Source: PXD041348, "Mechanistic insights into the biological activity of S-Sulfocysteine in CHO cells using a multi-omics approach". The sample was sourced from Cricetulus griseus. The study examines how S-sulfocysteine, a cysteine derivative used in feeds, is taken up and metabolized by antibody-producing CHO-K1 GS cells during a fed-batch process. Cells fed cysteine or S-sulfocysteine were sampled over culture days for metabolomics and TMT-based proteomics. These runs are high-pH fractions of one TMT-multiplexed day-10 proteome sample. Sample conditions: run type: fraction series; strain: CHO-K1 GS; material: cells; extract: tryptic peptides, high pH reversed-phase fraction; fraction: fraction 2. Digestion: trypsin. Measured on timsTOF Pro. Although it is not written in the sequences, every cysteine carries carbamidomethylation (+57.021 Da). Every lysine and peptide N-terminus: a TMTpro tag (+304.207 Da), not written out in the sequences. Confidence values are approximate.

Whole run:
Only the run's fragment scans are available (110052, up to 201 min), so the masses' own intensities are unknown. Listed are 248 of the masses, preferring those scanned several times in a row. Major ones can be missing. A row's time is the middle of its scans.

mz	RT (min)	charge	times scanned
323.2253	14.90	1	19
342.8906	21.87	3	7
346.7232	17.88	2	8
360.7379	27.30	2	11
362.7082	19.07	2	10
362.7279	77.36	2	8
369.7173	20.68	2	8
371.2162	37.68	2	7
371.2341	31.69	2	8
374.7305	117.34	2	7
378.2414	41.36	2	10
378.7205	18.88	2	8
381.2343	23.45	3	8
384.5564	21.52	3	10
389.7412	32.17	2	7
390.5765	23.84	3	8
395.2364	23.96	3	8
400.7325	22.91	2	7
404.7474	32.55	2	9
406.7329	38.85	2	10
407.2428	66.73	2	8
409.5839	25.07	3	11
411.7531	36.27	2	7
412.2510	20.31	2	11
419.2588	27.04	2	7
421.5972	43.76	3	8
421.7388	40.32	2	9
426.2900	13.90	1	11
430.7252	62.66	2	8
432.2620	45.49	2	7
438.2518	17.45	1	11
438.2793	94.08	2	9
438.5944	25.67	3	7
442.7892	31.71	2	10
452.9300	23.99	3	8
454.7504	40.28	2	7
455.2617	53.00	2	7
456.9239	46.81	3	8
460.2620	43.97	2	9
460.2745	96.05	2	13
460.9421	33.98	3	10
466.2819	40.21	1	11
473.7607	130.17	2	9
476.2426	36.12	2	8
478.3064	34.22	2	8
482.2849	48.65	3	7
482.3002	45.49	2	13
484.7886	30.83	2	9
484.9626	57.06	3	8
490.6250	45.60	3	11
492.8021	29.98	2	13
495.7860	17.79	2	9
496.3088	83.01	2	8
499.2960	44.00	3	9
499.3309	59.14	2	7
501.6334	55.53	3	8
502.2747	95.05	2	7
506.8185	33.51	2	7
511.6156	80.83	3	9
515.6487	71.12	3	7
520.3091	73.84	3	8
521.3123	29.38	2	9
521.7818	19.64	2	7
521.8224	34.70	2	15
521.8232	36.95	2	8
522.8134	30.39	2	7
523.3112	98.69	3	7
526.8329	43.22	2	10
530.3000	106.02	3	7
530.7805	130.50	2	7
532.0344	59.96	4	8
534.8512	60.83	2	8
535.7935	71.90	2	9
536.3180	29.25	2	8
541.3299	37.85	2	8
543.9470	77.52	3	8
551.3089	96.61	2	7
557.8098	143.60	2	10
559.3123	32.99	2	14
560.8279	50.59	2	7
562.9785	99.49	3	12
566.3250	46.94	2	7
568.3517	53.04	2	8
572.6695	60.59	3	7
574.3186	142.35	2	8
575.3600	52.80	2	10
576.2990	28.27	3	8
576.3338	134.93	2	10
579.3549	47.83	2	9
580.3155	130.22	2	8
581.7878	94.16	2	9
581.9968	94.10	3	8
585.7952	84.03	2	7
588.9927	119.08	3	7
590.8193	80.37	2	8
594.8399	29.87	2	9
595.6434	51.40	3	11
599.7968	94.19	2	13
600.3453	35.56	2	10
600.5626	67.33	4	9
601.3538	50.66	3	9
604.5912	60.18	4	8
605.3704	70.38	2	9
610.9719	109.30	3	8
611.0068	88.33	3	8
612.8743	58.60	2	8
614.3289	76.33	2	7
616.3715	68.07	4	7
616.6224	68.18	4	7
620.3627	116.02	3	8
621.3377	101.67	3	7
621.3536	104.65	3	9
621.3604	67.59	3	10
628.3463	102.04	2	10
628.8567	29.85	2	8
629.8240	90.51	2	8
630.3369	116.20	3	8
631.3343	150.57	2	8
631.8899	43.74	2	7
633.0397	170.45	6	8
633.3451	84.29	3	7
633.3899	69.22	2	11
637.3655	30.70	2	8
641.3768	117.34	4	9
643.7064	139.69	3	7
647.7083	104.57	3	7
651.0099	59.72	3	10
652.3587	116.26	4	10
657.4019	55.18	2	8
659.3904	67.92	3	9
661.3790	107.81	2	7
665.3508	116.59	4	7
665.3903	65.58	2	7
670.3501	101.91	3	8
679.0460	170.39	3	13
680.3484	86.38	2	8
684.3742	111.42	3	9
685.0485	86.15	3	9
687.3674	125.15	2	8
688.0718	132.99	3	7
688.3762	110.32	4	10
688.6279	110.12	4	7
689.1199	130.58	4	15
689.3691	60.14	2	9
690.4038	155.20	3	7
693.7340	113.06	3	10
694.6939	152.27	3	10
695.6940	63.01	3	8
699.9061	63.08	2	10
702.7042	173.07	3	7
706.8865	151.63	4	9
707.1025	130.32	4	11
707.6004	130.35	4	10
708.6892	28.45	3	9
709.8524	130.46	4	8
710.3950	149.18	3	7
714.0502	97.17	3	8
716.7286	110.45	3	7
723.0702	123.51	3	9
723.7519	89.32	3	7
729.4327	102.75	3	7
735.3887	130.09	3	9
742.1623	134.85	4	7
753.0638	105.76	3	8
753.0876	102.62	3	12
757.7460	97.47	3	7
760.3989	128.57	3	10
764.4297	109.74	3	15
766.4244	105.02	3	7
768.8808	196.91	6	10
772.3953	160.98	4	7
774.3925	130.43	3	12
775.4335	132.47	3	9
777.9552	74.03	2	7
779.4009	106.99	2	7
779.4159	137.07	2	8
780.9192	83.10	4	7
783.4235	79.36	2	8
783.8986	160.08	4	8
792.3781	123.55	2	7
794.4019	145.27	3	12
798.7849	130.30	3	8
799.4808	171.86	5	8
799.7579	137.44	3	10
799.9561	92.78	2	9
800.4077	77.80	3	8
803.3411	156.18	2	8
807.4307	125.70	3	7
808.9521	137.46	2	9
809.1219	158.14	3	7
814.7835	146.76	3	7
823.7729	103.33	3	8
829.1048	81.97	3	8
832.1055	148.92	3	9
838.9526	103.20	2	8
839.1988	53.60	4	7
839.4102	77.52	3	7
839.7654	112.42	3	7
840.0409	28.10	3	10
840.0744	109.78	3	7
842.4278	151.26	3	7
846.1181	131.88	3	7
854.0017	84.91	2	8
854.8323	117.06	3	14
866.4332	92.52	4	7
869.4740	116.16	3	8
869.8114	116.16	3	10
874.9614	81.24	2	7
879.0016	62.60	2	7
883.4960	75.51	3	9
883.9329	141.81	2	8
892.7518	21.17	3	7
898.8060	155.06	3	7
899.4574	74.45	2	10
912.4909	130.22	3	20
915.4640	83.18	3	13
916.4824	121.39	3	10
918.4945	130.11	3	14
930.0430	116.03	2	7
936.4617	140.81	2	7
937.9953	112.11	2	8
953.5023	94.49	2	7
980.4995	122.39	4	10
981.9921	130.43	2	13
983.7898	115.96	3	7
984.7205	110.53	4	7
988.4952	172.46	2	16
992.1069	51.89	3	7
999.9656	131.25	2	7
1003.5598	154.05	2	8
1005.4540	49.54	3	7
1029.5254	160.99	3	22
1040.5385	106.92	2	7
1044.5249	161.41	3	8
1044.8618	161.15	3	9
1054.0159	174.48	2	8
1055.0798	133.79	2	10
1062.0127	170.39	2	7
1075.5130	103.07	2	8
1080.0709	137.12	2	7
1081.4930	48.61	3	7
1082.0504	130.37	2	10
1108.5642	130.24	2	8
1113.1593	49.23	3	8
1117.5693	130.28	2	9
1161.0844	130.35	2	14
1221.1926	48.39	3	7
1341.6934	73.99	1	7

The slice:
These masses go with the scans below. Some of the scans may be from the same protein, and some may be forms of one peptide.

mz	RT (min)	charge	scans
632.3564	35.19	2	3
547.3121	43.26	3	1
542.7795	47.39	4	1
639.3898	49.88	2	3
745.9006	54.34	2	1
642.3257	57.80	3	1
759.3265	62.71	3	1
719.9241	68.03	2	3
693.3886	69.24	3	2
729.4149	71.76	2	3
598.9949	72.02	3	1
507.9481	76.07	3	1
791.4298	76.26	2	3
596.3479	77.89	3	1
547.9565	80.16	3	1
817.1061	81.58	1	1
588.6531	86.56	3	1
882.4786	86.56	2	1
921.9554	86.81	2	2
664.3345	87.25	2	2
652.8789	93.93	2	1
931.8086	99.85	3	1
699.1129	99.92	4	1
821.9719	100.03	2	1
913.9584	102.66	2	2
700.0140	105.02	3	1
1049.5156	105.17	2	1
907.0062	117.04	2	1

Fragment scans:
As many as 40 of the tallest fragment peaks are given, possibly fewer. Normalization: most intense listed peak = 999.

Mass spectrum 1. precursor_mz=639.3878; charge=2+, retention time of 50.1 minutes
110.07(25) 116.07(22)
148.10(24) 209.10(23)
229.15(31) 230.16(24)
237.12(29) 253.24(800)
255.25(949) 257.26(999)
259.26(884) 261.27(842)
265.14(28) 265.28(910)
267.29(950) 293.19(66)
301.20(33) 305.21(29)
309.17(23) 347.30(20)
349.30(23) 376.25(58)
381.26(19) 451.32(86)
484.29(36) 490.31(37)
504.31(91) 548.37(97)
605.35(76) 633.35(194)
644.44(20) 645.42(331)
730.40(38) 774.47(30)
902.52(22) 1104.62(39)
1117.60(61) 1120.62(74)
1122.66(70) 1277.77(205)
Annotation: 451.32 = y1; 548.37 = y2; 645.42 = y3; 633.35 = b4; 730.40 = b5; 1277.77 = parent; 305.21 = intact tag
Rank 1: GSSPPPK
Estimated confidence: 35%
Other contenders: none
Source protein: CDP-diacylglycerol--inositol 3-phosphatidyltransferase (Cdipt, A0A8C2MSQ5), if the peptide is right

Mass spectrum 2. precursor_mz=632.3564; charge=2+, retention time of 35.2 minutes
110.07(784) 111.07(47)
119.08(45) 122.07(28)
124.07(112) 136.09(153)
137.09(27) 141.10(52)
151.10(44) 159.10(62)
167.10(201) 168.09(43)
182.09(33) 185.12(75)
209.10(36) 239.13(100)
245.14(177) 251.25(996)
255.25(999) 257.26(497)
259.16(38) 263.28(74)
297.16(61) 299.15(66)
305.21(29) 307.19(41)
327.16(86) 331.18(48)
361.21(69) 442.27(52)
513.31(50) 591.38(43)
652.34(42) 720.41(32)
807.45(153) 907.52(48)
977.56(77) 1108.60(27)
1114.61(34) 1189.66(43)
Annotation: no ion series assigned
Rank 1: no peptide assigned

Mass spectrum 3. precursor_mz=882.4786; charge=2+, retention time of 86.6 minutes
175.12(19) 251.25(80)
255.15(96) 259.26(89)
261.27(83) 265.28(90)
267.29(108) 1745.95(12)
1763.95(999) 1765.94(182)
Annotation: 175.12 = y1; 1763.95 = parent
Rank 1: LASGSSELAVGESPR
Estimated confidence: 60%
Other contenders: none
Source protein: Sorting nexin-7 (H671_1g2680, A0A061IJP7), if the peptide is right

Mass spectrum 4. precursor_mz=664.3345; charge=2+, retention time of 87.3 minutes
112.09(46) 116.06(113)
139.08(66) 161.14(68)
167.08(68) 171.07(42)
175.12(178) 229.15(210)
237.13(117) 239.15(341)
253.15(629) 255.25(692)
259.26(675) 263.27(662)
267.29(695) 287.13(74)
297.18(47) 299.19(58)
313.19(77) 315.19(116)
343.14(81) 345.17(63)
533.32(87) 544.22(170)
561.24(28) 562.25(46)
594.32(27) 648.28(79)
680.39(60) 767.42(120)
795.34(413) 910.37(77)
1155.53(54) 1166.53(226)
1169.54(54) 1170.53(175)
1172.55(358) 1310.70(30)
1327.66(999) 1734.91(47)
Annotation: 175.12 = y1; 561.24 = y4; 795.34 = y6; 533.32 = b2; 767.42 = b4; 287.13 = y2-NH3; 544.22 = y4-NH3; 1327.66 = parent
Rank 1: VEAYPCER
Estimated confidence: 35%
Other contenders: none
Source protein: von Willebrand factor A domain-containing protein 2 (Vwa2, A0A9J7K7K9), if the peptide is right

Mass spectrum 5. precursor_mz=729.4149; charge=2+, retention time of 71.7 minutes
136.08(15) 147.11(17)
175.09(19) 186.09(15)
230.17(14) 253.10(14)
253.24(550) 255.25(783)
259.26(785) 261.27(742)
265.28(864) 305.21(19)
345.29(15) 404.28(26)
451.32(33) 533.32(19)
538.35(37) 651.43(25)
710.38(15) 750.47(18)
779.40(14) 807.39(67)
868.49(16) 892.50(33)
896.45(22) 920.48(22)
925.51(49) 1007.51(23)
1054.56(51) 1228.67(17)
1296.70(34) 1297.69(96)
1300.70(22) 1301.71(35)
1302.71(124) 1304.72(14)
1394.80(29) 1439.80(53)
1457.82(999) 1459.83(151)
Annotation: 451.32 = y1; 538.35 = y2; 651.43 = y3; 868.49 = y5; 925.51 = y6; 1054.56 = y7; 404.28 = b1; 533.32 = b2; 807.39 = b5; 920.48 = b6; 1007.51 = b7; 779.40 = a5; 1457.82 = parent
Rank 1: VEGGCISK
Estimated confidence: 90%
Other contenders: none
Source protein: Tetraspanin (Cd151, A0A061IBK7)

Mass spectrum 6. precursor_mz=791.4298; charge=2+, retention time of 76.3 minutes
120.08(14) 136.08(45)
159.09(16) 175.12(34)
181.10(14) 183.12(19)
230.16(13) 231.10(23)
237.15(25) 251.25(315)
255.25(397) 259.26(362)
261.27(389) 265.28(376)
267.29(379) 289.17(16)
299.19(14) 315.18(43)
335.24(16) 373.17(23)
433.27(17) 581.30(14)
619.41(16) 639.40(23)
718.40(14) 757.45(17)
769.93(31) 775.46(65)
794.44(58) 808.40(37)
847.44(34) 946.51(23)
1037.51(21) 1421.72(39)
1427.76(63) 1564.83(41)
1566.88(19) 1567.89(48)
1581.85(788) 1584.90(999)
Annotation: 175.12 = y1; 581.30 = y5; 433.27 = b1; 775.46 = b4; 757.45 = b4-H2O; 619.41 = a3; 1581.85 = parent; 136.08 = immonium Y
Rank 1: QLTQPEVSYGR
Estimated confidence: 90%
Other contenders: none
Source protein: Drebrin-like protein (Dbnl, G3HM98)

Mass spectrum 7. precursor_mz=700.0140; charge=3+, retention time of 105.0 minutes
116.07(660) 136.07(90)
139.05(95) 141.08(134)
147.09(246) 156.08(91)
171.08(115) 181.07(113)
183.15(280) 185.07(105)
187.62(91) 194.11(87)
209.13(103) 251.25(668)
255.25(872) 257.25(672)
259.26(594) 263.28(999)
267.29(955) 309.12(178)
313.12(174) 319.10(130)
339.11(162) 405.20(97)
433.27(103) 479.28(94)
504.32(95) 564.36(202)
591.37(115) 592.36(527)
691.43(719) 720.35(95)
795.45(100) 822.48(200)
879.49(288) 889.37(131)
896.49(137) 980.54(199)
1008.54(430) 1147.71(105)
Annotation: 116.07 = y1; 479.28 = b2; 592.36 = b3; 691.43 = b4; 822.48 = b5; 879.49 = b6; 1008.54 = b7; 564.36 = a3; 980.54 = a7
Rank 1: SSIVMGEPISQSSSNSSP
Estimated confidence: 90%
Other contenders: none
Source protein: Polyribonucleotide nucleotidyltransferase 1, mitochondrial (Pnpt1, A0A8C2LVM9)

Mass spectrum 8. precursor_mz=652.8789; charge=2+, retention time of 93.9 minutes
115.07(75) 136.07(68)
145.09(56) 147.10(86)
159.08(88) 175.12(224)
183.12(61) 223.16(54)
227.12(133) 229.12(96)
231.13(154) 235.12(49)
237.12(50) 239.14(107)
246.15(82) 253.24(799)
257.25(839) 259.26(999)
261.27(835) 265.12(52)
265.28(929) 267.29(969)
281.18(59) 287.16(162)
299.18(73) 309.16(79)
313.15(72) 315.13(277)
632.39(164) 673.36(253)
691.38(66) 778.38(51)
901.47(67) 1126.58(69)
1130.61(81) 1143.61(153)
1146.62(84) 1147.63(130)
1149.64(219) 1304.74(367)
Annotation: 175.12 = y1; 246.15 = y2; 673.36 = y6; 901.47 = y8; 632.39 = b3; 1304.74 = parent
Rank 1: VLDLQADAR
Estimated confidence: 90%
Other contenders: none
Source protein: Endoplasmic reticulum transmembrane helix translocase (H671_1g1170, A0A061INW5)

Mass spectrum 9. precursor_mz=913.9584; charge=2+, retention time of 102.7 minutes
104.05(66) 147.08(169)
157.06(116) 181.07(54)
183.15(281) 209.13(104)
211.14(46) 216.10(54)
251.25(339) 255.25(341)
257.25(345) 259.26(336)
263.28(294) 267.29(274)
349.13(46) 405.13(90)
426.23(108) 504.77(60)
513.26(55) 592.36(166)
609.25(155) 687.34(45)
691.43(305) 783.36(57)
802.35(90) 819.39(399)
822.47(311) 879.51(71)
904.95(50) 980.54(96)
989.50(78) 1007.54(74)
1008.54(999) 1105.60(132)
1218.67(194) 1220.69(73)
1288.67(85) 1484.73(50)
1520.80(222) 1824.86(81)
Against scan 7, this peptide measures about 271.12 Da lighter. Recurring here: that scan's b3, b4, b5, b6 and b7.
Annotation: 609.25 = y6; 819.39 = y8; 592.36 = b3; 691.43 = b4; 822.47 = b5; 879.51 = b6; 1008.54 = b7; 1105.60 = b8; 1218.67 = b9; 1520.80 = b12; 802.35 = y8-NH3; 980.54 = a7; 904.95 = parent-H2O²⁺; 183.15 = internal-PI-CO; 211.14 = internal-PI; 216.10 = internal-SQ; 426.23 = internal-PISQ; 513.26 = internal-PISQS; 104.05 = immonium M
Rank 1: SSIVMGEPISQSSSN
Estimated confidence: 99%
Other contenders: none
Source protein: Polyribonucleotide nucleotidyltransferase 1, mitochondrial (Pnpt1, A0A8C2LVM9)

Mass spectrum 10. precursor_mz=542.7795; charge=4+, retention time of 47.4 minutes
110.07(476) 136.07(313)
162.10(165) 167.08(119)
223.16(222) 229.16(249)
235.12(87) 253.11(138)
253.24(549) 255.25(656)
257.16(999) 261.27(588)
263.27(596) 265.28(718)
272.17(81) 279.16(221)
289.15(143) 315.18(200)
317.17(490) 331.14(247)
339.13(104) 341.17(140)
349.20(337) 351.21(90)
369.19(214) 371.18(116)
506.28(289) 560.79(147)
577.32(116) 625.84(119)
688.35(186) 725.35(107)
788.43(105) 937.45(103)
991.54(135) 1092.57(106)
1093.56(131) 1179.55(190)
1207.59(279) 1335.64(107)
Annotation: 272.17 = y2; 506.28 = y4; 577.32 = y5; 991.54 = b5; 560.79 = b6²⁺; 1207.59 = b7; 1335.64 = b9; 688.35 = y6-NH3; 788.43 = b4-NH3; 110.07 = immonium H
Rank 1: SRQEWESAGQQAPHPR
Estimated confidence: 90%
Other contenders: none
Source protein: Drebrin-like protein (Dbnl, G3HM98)

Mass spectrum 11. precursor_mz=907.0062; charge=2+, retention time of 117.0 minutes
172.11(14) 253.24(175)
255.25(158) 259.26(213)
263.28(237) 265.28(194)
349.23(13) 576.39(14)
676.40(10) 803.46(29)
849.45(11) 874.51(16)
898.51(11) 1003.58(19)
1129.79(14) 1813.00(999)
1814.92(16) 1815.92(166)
Annotation: 803.46 = b5; 874.51 = b6; 898.51 = parent-NH3²⁺; 1813.00 = parent
Rank 1: DAIAQAEMDLK
Estimated confidence: 60%
Other contenders: none
Source protein: Calcium uniporter protein (Mcu, A0A9J7EVL2), if the peptide is right

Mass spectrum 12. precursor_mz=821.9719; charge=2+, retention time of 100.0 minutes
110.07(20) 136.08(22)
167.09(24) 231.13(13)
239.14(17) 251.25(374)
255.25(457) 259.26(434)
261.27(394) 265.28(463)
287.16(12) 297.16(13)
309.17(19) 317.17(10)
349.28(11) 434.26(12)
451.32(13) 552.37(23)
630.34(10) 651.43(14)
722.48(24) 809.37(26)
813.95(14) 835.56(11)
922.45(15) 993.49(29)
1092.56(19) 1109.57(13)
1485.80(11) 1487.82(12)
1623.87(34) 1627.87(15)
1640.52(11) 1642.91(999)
Annotation: 451.32 = y1; 993.49 = y6-H2O
Rank 1: IITEEMNGK
Estimated confidence: 60%
Other contenders: none
Source protein: Band 4.1-like protein 2 (Epb41l2, A0A061IIW3), if the peptide is right
Another precursor seems to contribute: EEMDLAVTK (2+), giving 552.37 = y2; 651.43 = y3; 722.48 = y4; 809.37 = b4; 835.56 = y5; 922.45 = b5; 1092.56 = b7

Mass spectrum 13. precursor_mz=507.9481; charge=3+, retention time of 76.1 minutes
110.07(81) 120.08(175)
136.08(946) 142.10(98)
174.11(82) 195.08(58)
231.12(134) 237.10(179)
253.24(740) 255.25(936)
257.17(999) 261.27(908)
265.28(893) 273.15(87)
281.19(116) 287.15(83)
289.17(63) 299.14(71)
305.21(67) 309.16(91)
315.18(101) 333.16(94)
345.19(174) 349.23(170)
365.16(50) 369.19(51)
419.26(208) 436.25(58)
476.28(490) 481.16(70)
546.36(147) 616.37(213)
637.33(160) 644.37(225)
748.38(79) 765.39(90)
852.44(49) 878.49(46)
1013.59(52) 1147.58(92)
Annotation: 637.33 = y5; 765.39 = y6; 419.26 = b1; 476.28 = b2; 644.37 = b4; 616.37 = a4; 136.08 = immonium Y; 305.21 = intact tag
Rank 1: NGPALQEAYVR
Estimated confidence: 98%
Other contenders: none
Source protein: Drebrin-like protein (Dbnl, G3HM98)

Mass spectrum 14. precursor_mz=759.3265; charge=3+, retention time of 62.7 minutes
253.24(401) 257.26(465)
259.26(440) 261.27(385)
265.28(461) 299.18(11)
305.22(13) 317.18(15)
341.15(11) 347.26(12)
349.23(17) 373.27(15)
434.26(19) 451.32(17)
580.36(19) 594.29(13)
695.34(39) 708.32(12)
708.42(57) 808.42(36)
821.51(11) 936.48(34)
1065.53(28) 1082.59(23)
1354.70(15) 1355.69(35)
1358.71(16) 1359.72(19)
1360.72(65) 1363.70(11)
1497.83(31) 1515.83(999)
Annotation: no ion series assigned
Rank 1: not identified
A peptide near this m/z would explain some peaks: ECTIQEK (2+), giving 451.32 = y1; 580.36 = y2; 594.29 = b2; 695.34 = b3; 708.42 = y3; 808.42 = b4; 821.51 = y4; 936.48 = b5

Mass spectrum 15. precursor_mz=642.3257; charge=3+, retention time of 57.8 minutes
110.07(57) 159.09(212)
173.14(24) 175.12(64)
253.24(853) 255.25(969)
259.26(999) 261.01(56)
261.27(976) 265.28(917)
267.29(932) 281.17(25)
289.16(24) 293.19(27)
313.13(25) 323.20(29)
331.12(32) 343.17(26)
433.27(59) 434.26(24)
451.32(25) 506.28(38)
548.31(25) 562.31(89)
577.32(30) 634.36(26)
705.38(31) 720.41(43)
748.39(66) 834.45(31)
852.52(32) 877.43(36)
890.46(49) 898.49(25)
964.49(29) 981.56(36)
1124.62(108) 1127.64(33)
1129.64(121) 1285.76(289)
Relative to scan 10, the neutral mass is about 243.13 Da lighter. Shared peaks include that scan's y4 and y5. Moved by the same mass: that scan's b5 to 748.39 (b3 here).
Annotation: 175.12 = y1; 506.28 = y4; 577.32 = y5; 289.16 = y5²⁺; 705.38 = y6; 890.46 = y8; 433.27 = b1; 562.31 = b2; 748.39 = b3; 877.43 = b4; 720.41 = a3; 110.07 = immonium H; 159.09 = immonium W
Rank 1: QEWESAGQQAPHPR
Estimated confidence: 90%
Other contenders: none
Source protein: Drebrin-like protein (Dbnl, G3HM98)

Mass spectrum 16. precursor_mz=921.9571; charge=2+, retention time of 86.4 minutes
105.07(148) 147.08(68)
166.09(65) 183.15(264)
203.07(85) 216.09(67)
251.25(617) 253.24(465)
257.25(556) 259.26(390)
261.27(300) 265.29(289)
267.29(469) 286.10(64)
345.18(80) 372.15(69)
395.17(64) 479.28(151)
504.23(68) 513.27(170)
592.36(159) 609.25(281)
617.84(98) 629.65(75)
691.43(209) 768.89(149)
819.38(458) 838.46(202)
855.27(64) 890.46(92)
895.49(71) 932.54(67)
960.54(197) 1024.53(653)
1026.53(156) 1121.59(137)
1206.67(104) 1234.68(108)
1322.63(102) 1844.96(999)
Relative to scan 9, the neutral mass is about 16.00 Da heavier. Shared peaks include that scan's b3, b4, y6 and y8. Shifted by that mass: scan 9's b5 to 838.46, b6 to 895.49, b7 to 1024.53, b8 to 1121.59, b9 to 1234.68.
Annotation: 609.25 = y6; 819.38 = y8; 479.28 = b2; 592.36 = b3; 691.43 = b4; 838.46 = b5; 895.49 = b6; 1024.53 = b7; 1121.59 = b8; 1234.68 = b9; 203.07 = y2-NH3; 1206.67 = a9
Rank 1: SSIVM(ox)GEPISQSSSN
Estimated confidence: 99%
Other contenders: none
Source protein: Polyribonucleotide nucleotidyltransferase 1, mitochondrial (Pnpt1, A0A8C2LVM9)

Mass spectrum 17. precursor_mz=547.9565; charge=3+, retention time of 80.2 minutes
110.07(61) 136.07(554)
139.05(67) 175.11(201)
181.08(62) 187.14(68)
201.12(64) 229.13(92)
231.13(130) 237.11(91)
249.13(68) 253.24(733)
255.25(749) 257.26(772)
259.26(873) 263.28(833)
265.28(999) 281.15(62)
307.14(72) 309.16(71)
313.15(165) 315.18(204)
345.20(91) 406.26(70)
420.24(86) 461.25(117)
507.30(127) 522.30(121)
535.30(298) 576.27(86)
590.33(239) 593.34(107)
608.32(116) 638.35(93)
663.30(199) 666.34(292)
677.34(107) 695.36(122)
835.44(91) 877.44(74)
Annotation: 461.25 = y4; 231.13 = y4²⁺; 576.27 = y5; 663.30 = y6; 877.44 = y8; 406.26 = b1; 535.30 = b2; 666.34 = b3; 638.35 = a3
Rank 1: TEMVTISDASQR
Estimated confidence: 90%
Other contenders: none
Source protein: Band 4.1-like protein 2 (Epb41l2, A0A061IIW3)
Another precursor seems to contribute: DSTSLNQAALYR (3+), giving 522.30 = y4; 593.34 = y5; 608.32 = b3; 835.44 = y7

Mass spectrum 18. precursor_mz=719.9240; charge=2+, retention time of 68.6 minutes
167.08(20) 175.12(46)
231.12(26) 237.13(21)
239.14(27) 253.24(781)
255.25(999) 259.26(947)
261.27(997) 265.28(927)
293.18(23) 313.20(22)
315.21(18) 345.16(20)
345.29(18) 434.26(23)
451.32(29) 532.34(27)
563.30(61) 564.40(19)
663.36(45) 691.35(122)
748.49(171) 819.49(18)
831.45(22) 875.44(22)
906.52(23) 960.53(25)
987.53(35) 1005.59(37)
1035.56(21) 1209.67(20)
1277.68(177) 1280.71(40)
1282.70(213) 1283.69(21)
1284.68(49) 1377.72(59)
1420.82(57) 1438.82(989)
Annotation: 451.32 = y1; 564.40 = y2; 748.49 = y4; 1005.59 = y6; 434.26 = b1; 563.30 = b2; 691.35 = b3; 875.44 = b5; 663.36 = a3
Rank 1: EEQPSLK
Estimated confidence: 90%
Other contenders: none
Source protein: Band 4.1-like protein 2 (Epb41l2, A0A061IIW3)

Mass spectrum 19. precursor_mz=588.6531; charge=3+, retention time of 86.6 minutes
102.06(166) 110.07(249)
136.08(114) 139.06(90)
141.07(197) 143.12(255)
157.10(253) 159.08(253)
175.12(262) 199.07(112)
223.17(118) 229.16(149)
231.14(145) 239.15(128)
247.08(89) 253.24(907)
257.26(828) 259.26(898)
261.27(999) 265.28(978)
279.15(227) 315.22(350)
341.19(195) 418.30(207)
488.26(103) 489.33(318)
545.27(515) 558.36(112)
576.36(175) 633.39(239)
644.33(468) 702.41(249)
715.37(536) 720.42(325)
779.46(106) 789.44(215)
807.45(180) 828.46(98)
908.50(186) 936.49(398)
Annotation: 175.12 = y1; 488.26 = y4; 545.27 = y5; 644.33 = y6; 715.37 = y7; 828.46 = y8; 418.30 = b1; 489.33 = b2; 576.36 = b3; 633.39 = b4; 720.42 = b5; 807.45 = b6; 936.49 = b7; 341.19 = y3-H2O; 558.36 = b3-H2O; 702.41 = b5-H2O; 789.44 = b6-H2O; 779.46 = a6; 908.50 = a7
Rank 1: LASGSSELAVGESPR
Estimated confidence: 99%
Other contenders: none
Source protein: Sorting nexin-7 (H671_1g2680, A0A061IJP7)

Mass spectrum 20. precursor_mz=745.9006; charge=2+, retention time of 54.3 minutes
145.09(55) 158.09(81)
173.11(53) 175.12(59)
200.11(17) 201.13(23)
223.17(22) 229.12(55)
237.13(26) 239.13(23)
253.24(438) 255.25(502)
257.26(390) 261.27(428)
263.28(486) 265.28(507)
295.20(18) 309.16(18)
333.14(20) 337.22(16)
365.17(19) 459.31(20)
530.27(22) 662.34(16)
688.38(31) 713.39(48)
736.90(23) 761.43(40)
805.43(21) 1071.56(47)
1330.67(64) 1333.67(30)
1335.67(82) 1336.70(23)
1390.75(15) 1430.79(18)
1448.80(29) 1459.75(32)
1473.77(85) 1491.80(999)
Annotation: 175.12 = y1; 530.27 = y5; 309.16 = y6²⁺; 1071.56 = y10; 662.34 = b3; 158.09 = y1-NH3; 736.90 = parent-H2O²⁺
Rank 1: DNQVLSNSGPR
Estimated confidence: 90%
Other contenders: none
Source protein: Endoplasmic reticulum transmembrane helix translocase (H671_1g1170, A0A061INW5)

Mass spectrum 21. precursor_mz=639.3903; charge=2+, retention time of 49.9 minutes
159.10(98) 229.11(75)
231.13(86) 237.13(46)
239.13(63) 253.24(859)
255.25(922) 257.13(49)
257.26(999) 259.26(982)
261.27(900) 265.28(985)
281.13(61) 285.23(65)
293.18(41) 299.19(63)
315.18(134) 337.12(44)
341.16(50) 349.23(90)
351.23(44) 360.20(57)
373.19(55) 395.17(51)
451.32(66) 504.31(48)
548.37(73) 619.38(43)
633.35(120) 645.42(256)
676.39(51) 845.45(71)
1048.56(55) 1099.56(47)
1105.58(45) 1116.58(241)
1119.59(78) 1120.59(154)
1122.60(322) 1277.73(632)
Annotation: 451.32 = y1; 548.37 = y2; 645.42 = y3; 633.35 = b4
Rank 1: GSSPPPK
Estimated confidence: 40%
Other contenders: none
Source protein: CDP-diacylglycerol--inositol 3-phosphatidyltransferase (Cdipt, A0A8C2MSQ5), if the peptide is right

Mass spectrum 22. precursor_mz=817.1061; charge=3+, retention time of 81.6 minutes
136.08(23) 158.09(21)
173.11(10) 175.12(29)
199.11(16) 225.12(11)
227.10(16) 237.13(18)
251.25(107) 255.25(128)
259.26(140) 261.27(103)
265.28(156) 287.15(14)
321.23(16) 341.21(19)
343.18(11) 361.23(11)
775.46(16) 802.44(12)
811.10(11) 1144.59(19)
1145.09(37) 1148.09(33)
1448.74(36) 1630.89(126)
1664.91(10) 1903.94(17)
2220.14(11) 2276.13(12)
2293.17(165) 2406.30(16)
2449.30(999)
Against scan 6, this peptide measures about 867.45 Da heavier. Shared peaks include that scan's b4 and y1. Shifted by that mass: scan 6's y5 to 1448.74 (y13 here).
Annotation: 175.12 = y1; 1448.74 = y13; 1903.94 = y17; 775.46 = b4; 158.09 = y1-NH3; 811.10 = parent-H2O³⁺; 2449.30 = parent
Rank 1: QLTQPEVSYGREPTPTVSR
Estimated confidence: 90%
Other contenders: none
Source protein: Drebrin-like protein (Dbnl, G3HM98)

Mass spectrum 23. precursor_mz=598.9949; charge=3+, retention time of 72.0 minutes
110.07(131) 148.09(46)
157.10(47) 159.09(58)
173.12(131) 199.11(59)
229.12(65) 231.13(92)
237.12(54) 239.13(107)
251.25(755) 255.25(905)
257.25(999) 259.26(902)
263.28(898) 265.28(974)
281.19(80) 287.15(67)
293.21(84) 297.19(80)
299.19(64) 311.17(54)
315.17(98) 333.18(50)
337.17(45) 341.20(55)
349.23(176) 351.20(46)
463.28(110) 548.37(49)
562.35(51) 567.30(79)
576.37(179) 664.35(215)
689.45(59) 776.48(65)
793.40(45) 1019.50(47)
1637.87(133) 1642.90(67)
Annotation: 567.30 = y5; 664.35 = y6; 793.40 = y7; 1019.50 = y9; 463.28 = b2; 576.37 = b3; 689.45 = b4; 776.48 = b5; 548.37 = a3; 110.07 = immonium H
Rank 1: SALLSPEEPPASHR
Estimated confidence: 90%
Other contenders: none
Source protein: Endoplasmic reticulum transmembrane helix translocase (H671_1g1170, A0A061INW5)

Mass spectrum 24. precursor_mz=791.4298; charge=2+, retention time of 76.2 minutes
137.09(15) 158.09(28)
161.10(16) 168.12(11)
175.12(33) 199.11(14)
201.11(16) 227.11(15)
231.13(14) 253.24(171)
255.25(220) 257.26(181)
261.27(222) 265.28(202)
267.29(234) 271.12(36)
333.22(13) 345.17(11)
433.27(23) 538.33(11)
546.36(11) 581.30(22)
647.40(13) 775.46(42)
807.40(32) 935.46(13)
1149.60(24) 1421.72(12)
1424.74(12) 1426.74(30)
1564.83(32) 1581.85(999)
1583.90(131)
The same precursor as scan 6 and at about the same time. The peaks in common include that scan's b1, b4, y1 and y5.
Annotation: 175.12 = y1; 581.30 = y5; 807.40 = y7; 935.46 = y8; 1149.60 = y10; 433.27 = b1; 546.36 = b2; 647.40 = b3; 775.46 = b4; 158.09 = y1-NH3; 1581.85 = parent
Rank 1: QLTQPEVSYGR
Estimated confidence: 90%
Other contenders: none
Source protein: Drebrin-like protein (Dbnl, G3HM98)

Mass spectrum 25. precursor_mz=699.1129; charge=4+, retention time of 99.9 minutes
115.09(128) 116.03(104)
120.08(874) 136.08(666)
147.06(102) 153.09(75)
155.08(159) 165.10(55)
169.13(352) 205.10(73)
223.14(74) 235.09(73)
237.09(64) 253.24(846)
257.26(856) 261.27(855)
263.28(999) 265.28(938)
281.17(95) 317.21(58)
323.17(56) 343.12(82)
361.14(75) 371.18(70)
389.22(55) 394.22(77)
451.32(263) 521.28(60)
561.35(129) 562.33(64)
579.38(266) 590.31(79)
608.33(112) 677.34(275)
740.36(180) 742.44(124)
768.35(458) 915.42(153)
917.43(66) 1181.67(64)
Annotation: 451.32 = y1; 579.38 = y2; 742.44 = y3; 1181.67 = y8; 521.28 = b2; 608.33 = b3; 768.35 = b4; 915.42 = b5; 590.31 = b3-H2O; 120.08 = immonium F; 136.08 = immonium Y
Rank 1: ESSCFQDTGPQAPVGSVYQK
Estimated confidence: 90%
Other contenders: none
Source protein: Drebrin-like protein (Dbnl, G3HM98)

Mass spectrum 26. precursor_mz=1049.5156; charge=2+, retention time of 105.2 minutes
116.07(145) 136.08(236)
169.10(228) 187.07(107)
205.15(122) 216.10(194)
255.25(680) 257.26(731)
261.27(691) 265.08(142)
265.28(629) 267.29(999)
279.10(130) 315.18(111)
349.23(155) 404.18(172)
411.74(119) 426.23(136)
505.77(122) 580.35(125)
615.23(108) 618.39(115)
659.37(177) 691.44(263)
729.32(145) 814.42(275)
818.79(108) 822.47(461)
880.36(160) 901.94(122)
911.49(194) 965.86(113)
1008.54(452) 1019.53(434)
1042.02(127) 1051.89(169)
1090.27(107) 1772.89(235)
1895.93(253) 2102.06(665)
Same neutral mass as scan 7, in a different charge state and at about the same time. Recurring here: that scan's b4, b5 and b7.
Annotation: 404.18 = y4; 880.36 = y9; 691.44 = b4; 822.47 = b5; 1008.54 = b7; 1895.93 = b16
Rank 1: SSIVMGEPISQSSSNSSP
Estimated confidence: 90%
Other contenders: none
Source protein: Polyribonucleotide nucleotidyltransferase 1, mitochondrial (Pnpt1, A0A8C2LVM9)

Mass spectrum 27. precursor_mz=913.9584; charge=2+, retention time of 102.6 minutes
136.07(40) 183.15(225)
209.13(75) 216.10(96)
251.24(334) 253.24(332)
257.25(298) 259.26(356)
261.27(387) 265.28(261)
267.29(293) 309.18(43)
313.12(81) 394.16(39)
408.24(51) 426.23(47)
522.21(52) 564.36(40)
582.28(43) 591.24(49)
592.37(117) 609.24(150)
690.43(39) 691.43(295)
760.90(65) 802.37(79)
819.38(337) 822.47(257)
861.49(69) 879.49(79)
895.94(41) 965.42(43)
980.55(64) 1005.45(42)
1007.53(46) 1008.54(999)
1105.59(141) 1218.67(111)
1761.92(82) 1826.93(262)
The same precursor as scan 9 and at about the same time. Recurring here: scan 9's b4, b5, b6, b7, b8, b9, y6 and y8.
Annotation: 394.16 = y4; 522.21 = y5; 609.24 = y6; 819.38 = y8; 1005.45 = y10; 592.37 = b3; 691.43 = b4; 822.47 = b5; 879.49 = b6; 1008.54 = b7; 1105.59 = b8; 1218.67 = b9; 591.24 = y6-H2O; 802.37 = y8-NH3; 861.49 = b6-H2O; 564.36 = a3; 980.55 = a7; 216.10 = internal-SQ; 426.23 = internal-PISQ
Rank 1: SSIVMGEPISQSSSN
Estimated confidence: 99%
Other contenders: none
Source protein: Polyribonucleotide nucleotidyltransferase 1, mitochondrial (Pnpt1, A0A8C2LVM9)

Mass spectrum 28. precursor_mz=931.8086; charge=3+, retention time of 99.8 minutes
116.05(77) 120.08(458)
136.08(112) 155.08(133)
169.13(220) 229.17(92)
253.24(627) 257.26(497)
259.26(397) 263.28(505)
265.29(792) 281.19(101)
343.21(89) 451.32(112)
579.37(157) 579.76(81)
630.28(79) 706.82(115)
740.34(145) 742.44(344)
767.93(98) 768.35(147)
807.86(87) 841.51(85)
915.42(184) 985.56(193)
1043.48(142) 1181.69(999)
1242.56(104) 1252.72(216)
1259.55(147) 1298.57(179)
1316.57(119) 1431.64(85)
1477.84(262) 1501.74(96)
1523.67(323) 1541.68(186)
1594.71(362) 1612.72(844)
The same neutral mass as scan 25, in a different charge state and at about the same time. Recurring here: scan 25's b4, b5, y1, y2, y3 and y8.
Annotation: 451.32 = y1; 579.37 = y2; 742.44 = y3; 841.51 = y4; 985.56 = y6; 1181.69 = y8; 1252.72 = y9; 1477.84 = y11; 767.93 = y12²⁺; 768.35 = b4; 915.42 = b5; 1043.48 = b6; 1259.55 = b8; 1316.57 = b9; 1541.68 = b11; 1612.72 = b12; 1298.57 = b9-H2O; 1523.67 = b11-H2O; 1594.71 = b12-H2O; 155.08 = internal-GP; 120.08 = immonium F; 136.08 = immonium Y
Rank 1: ESSCFQDTGPQAPVGSVYQK
Estimated confidence: 99%
Other contenders: none
Source protein: Drebrin-like protein (Dbnl, G3HM98)

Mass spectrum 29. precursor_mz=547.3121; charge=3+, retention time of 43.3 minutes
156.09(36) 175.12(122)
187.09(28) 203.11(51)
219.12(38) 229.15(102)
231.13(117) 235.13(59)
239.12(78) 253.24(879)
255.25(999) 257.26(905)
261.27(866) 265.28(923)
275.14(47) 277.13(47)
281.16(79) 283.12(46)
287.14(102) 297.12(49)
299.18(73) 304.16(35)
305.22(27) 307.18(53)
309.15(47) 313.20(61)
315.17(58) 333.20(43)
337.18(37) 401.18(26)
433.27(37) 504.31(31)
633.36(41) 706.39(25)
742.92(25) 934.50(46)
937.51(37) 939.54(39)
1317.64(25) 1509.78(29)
Annotation: 175.12 = y1; 304.16 = y2; 433.27 = b1; 504.31 = b2; 287.14 = y2-NH3; 401.18 = y3-H2O; 305.22 = intact tag
Rank 1: QAEVGKDER
Estimated confidence: 90%
Other contenders: none
Source protein: Band 4.1-like protein 2 (Epb41l2, A0A061IIW3)

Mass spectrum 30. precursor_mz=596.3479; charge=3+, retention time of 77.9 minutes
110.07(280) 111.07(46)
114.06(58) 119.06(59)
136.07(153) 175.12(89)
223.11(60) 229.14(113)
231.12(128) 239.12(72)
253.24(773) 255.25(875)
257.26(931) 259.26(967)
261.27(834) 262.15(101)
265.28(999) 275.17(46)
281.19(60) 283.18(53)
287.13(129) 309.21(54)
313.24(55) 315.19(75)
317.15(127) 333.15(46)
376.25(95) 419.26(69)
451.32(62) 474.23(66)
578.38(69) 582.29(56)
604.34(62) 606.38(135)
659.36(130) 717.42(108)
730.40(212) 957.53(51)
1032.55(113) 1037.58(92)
Annotation: 451.32 = y1; 717.42 = y3; 376.25 = b1; 659.36 = b4; 730.40 = b5; 957.53 = b7; 604.34 = b9²⁺; 110.07 = immonium H
Rank 1: APEGALNIHEK
Estimated confidence: 85%
Other contenders: none
Source protein: Phosphatidylinositol transfer protein alpha isoform (Pitpna, A0A9J7GF23)

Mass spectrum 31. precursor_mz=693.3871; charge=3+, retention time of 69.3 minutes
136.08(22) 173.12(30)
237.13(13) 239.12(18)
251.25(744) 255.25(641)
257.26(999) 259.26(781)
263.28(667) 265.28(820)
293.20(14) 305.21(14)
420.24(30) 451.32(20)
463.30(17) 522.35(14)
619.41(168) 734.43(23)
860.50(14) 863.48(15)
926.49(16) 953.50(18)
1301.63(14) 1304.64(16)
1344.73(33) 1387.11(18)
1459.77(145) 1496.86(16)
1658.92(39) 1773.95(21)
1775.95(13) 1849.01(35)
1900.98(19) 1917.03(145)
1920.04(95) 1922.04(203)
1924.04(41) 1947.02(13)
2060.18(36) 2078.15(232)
Annotation: 451.32 = y1; 522.35 = y2; 619.41 = y3; 734.43 = y4; 863.48 = y5; 1658.92 = y9; 420.24 = b1; 1344.73 = b6; 1459.77 = b7; 2078.15 = parent; 136.08 = immonium Y; 305.21 = intact tag
Rank 1: DYKAEEDPAK
Estimated confidence: 90%
Other contenders: none
Source protein: Phosphatidylinositol transfer protein alpha isoform (Pitpna, A0A9J7GF23)

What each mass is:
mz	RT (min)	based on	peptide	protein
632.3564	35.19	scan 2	unlabelled	-
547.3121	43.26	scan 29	QAEVGKDER	Epb41l2
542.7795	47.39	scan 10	SRQEWESAGQQAPHPR	Dbnl
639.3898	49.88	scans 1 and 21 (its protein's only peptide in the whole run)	GSSPPPK (only a guess)	Cdipt, if the peptide is right (rests on one peptide)
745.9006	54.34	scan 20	DNQVLSNSGPR	Endoplasmic reticulum transmembrane helix translocase (A0A061INW5)
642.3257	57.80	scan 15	QEWESAGQQAPHPR	Dbnl
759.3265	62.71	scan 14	unlabelled	-
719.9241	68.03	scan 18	EEQPSLK	Epb41l2
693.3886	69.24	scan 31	DYKAEEDPAK	Pitpna
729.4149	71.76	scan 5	VEGGCISK	Cd151
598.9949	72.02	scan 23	SALLSPEEPPASHR	Endoplasmic reticulum transmembrane helix translocase (A0A061INW5)
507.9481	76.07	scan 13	NGPALQEAYVR	Dbnl
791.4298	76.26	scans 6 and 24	QLTQPEVSYGR	Dbnl
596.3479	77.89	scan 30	APEGALNIHEK	Pitpna
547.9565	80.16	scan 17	TEMVTISDASQR	Epb41l2
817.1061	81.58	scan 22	QLTQPEVSYGREPTPTVSR	Dbnl
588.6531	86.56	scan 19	LASGSSELAVGESPR	Sorting nexin-7 (A0A061IJP7)
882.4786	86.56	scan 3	LASGSSELAVGESPR (uncertain)	Sorting nexin-7 (A0A061IJP7), if the peptide is right
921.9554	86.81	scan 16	SSIVM(ox)GEPISQSSSN	Pnpt1
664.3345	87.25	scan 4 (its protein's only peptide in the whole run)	VEAYPCER (only a guess)	Vwa2, if the peptide is right (rests on one peptide)
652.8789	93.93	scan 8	VLDLQADAR	Endoplasmic reticulum transmembrane helix translocase (A0A061INW5)
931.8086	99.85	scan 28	ESSCFQDTGPQAPVGSVYQK	Dbnl
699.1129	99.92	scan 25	ESSCFQDTGPQAPVGSVYQK	Dbnl
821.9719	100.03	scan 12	IITEEMNGK (uncertain)	Epb41l2, if the peptide is right
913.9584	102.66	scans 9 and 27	SSIVMGEPISQSSSN	Pnpt1
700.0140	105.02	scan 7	SSIVMGEPISQSSSNSSP	Pnpt1
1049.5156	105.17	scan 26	SSIVMGEPISQSSSNSSP	Pnpt1
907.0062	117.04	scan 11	DAIAQAEMDLK (uncertain)	Mcu, if the peptide is right

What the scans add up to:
- Scans 6, 10, 13, 15, 22, 24, 25 and 28: 6 peptides of Drebrin-like protein (Dbnl, G3HM98). These scans cover residues 8-18, 145-164, 248-263 and 294-312 of its 433 residues.
- Scans 7, 9, 16, 26 and 27: 2 peptides of Polyribonucleotide nucleotidyltransferase 1, mitochondrial (Pnpt1, A0A8C2LVM9). These scans cover residues 773-790 of its 790 residues.
- Scans 8, 20 and 23: 3 peptides of Endoplasmic reticulum transmembrane helix translocase (H671_1g1170, A0A061INW5). These scans cover residues 369-377, 895-905 and 915-928 of its 2145 residues.
- Scans 17, 18 and 29: 3 peptides of Band 4.1-like protein 2 (Epb41l2, A0A061IIW3). These scans cover residues 146-152, 740-748 and 920-931 of its 1050 residues. Scan 12 may belong here too.
- Scans 30 and 31: 2 peptides of Phosphatidylinositol transfer protein alpha isoform (Pitpna, A0A9J7GF23). These scans cover residues 92-102 and 169-178 of its 286 residues.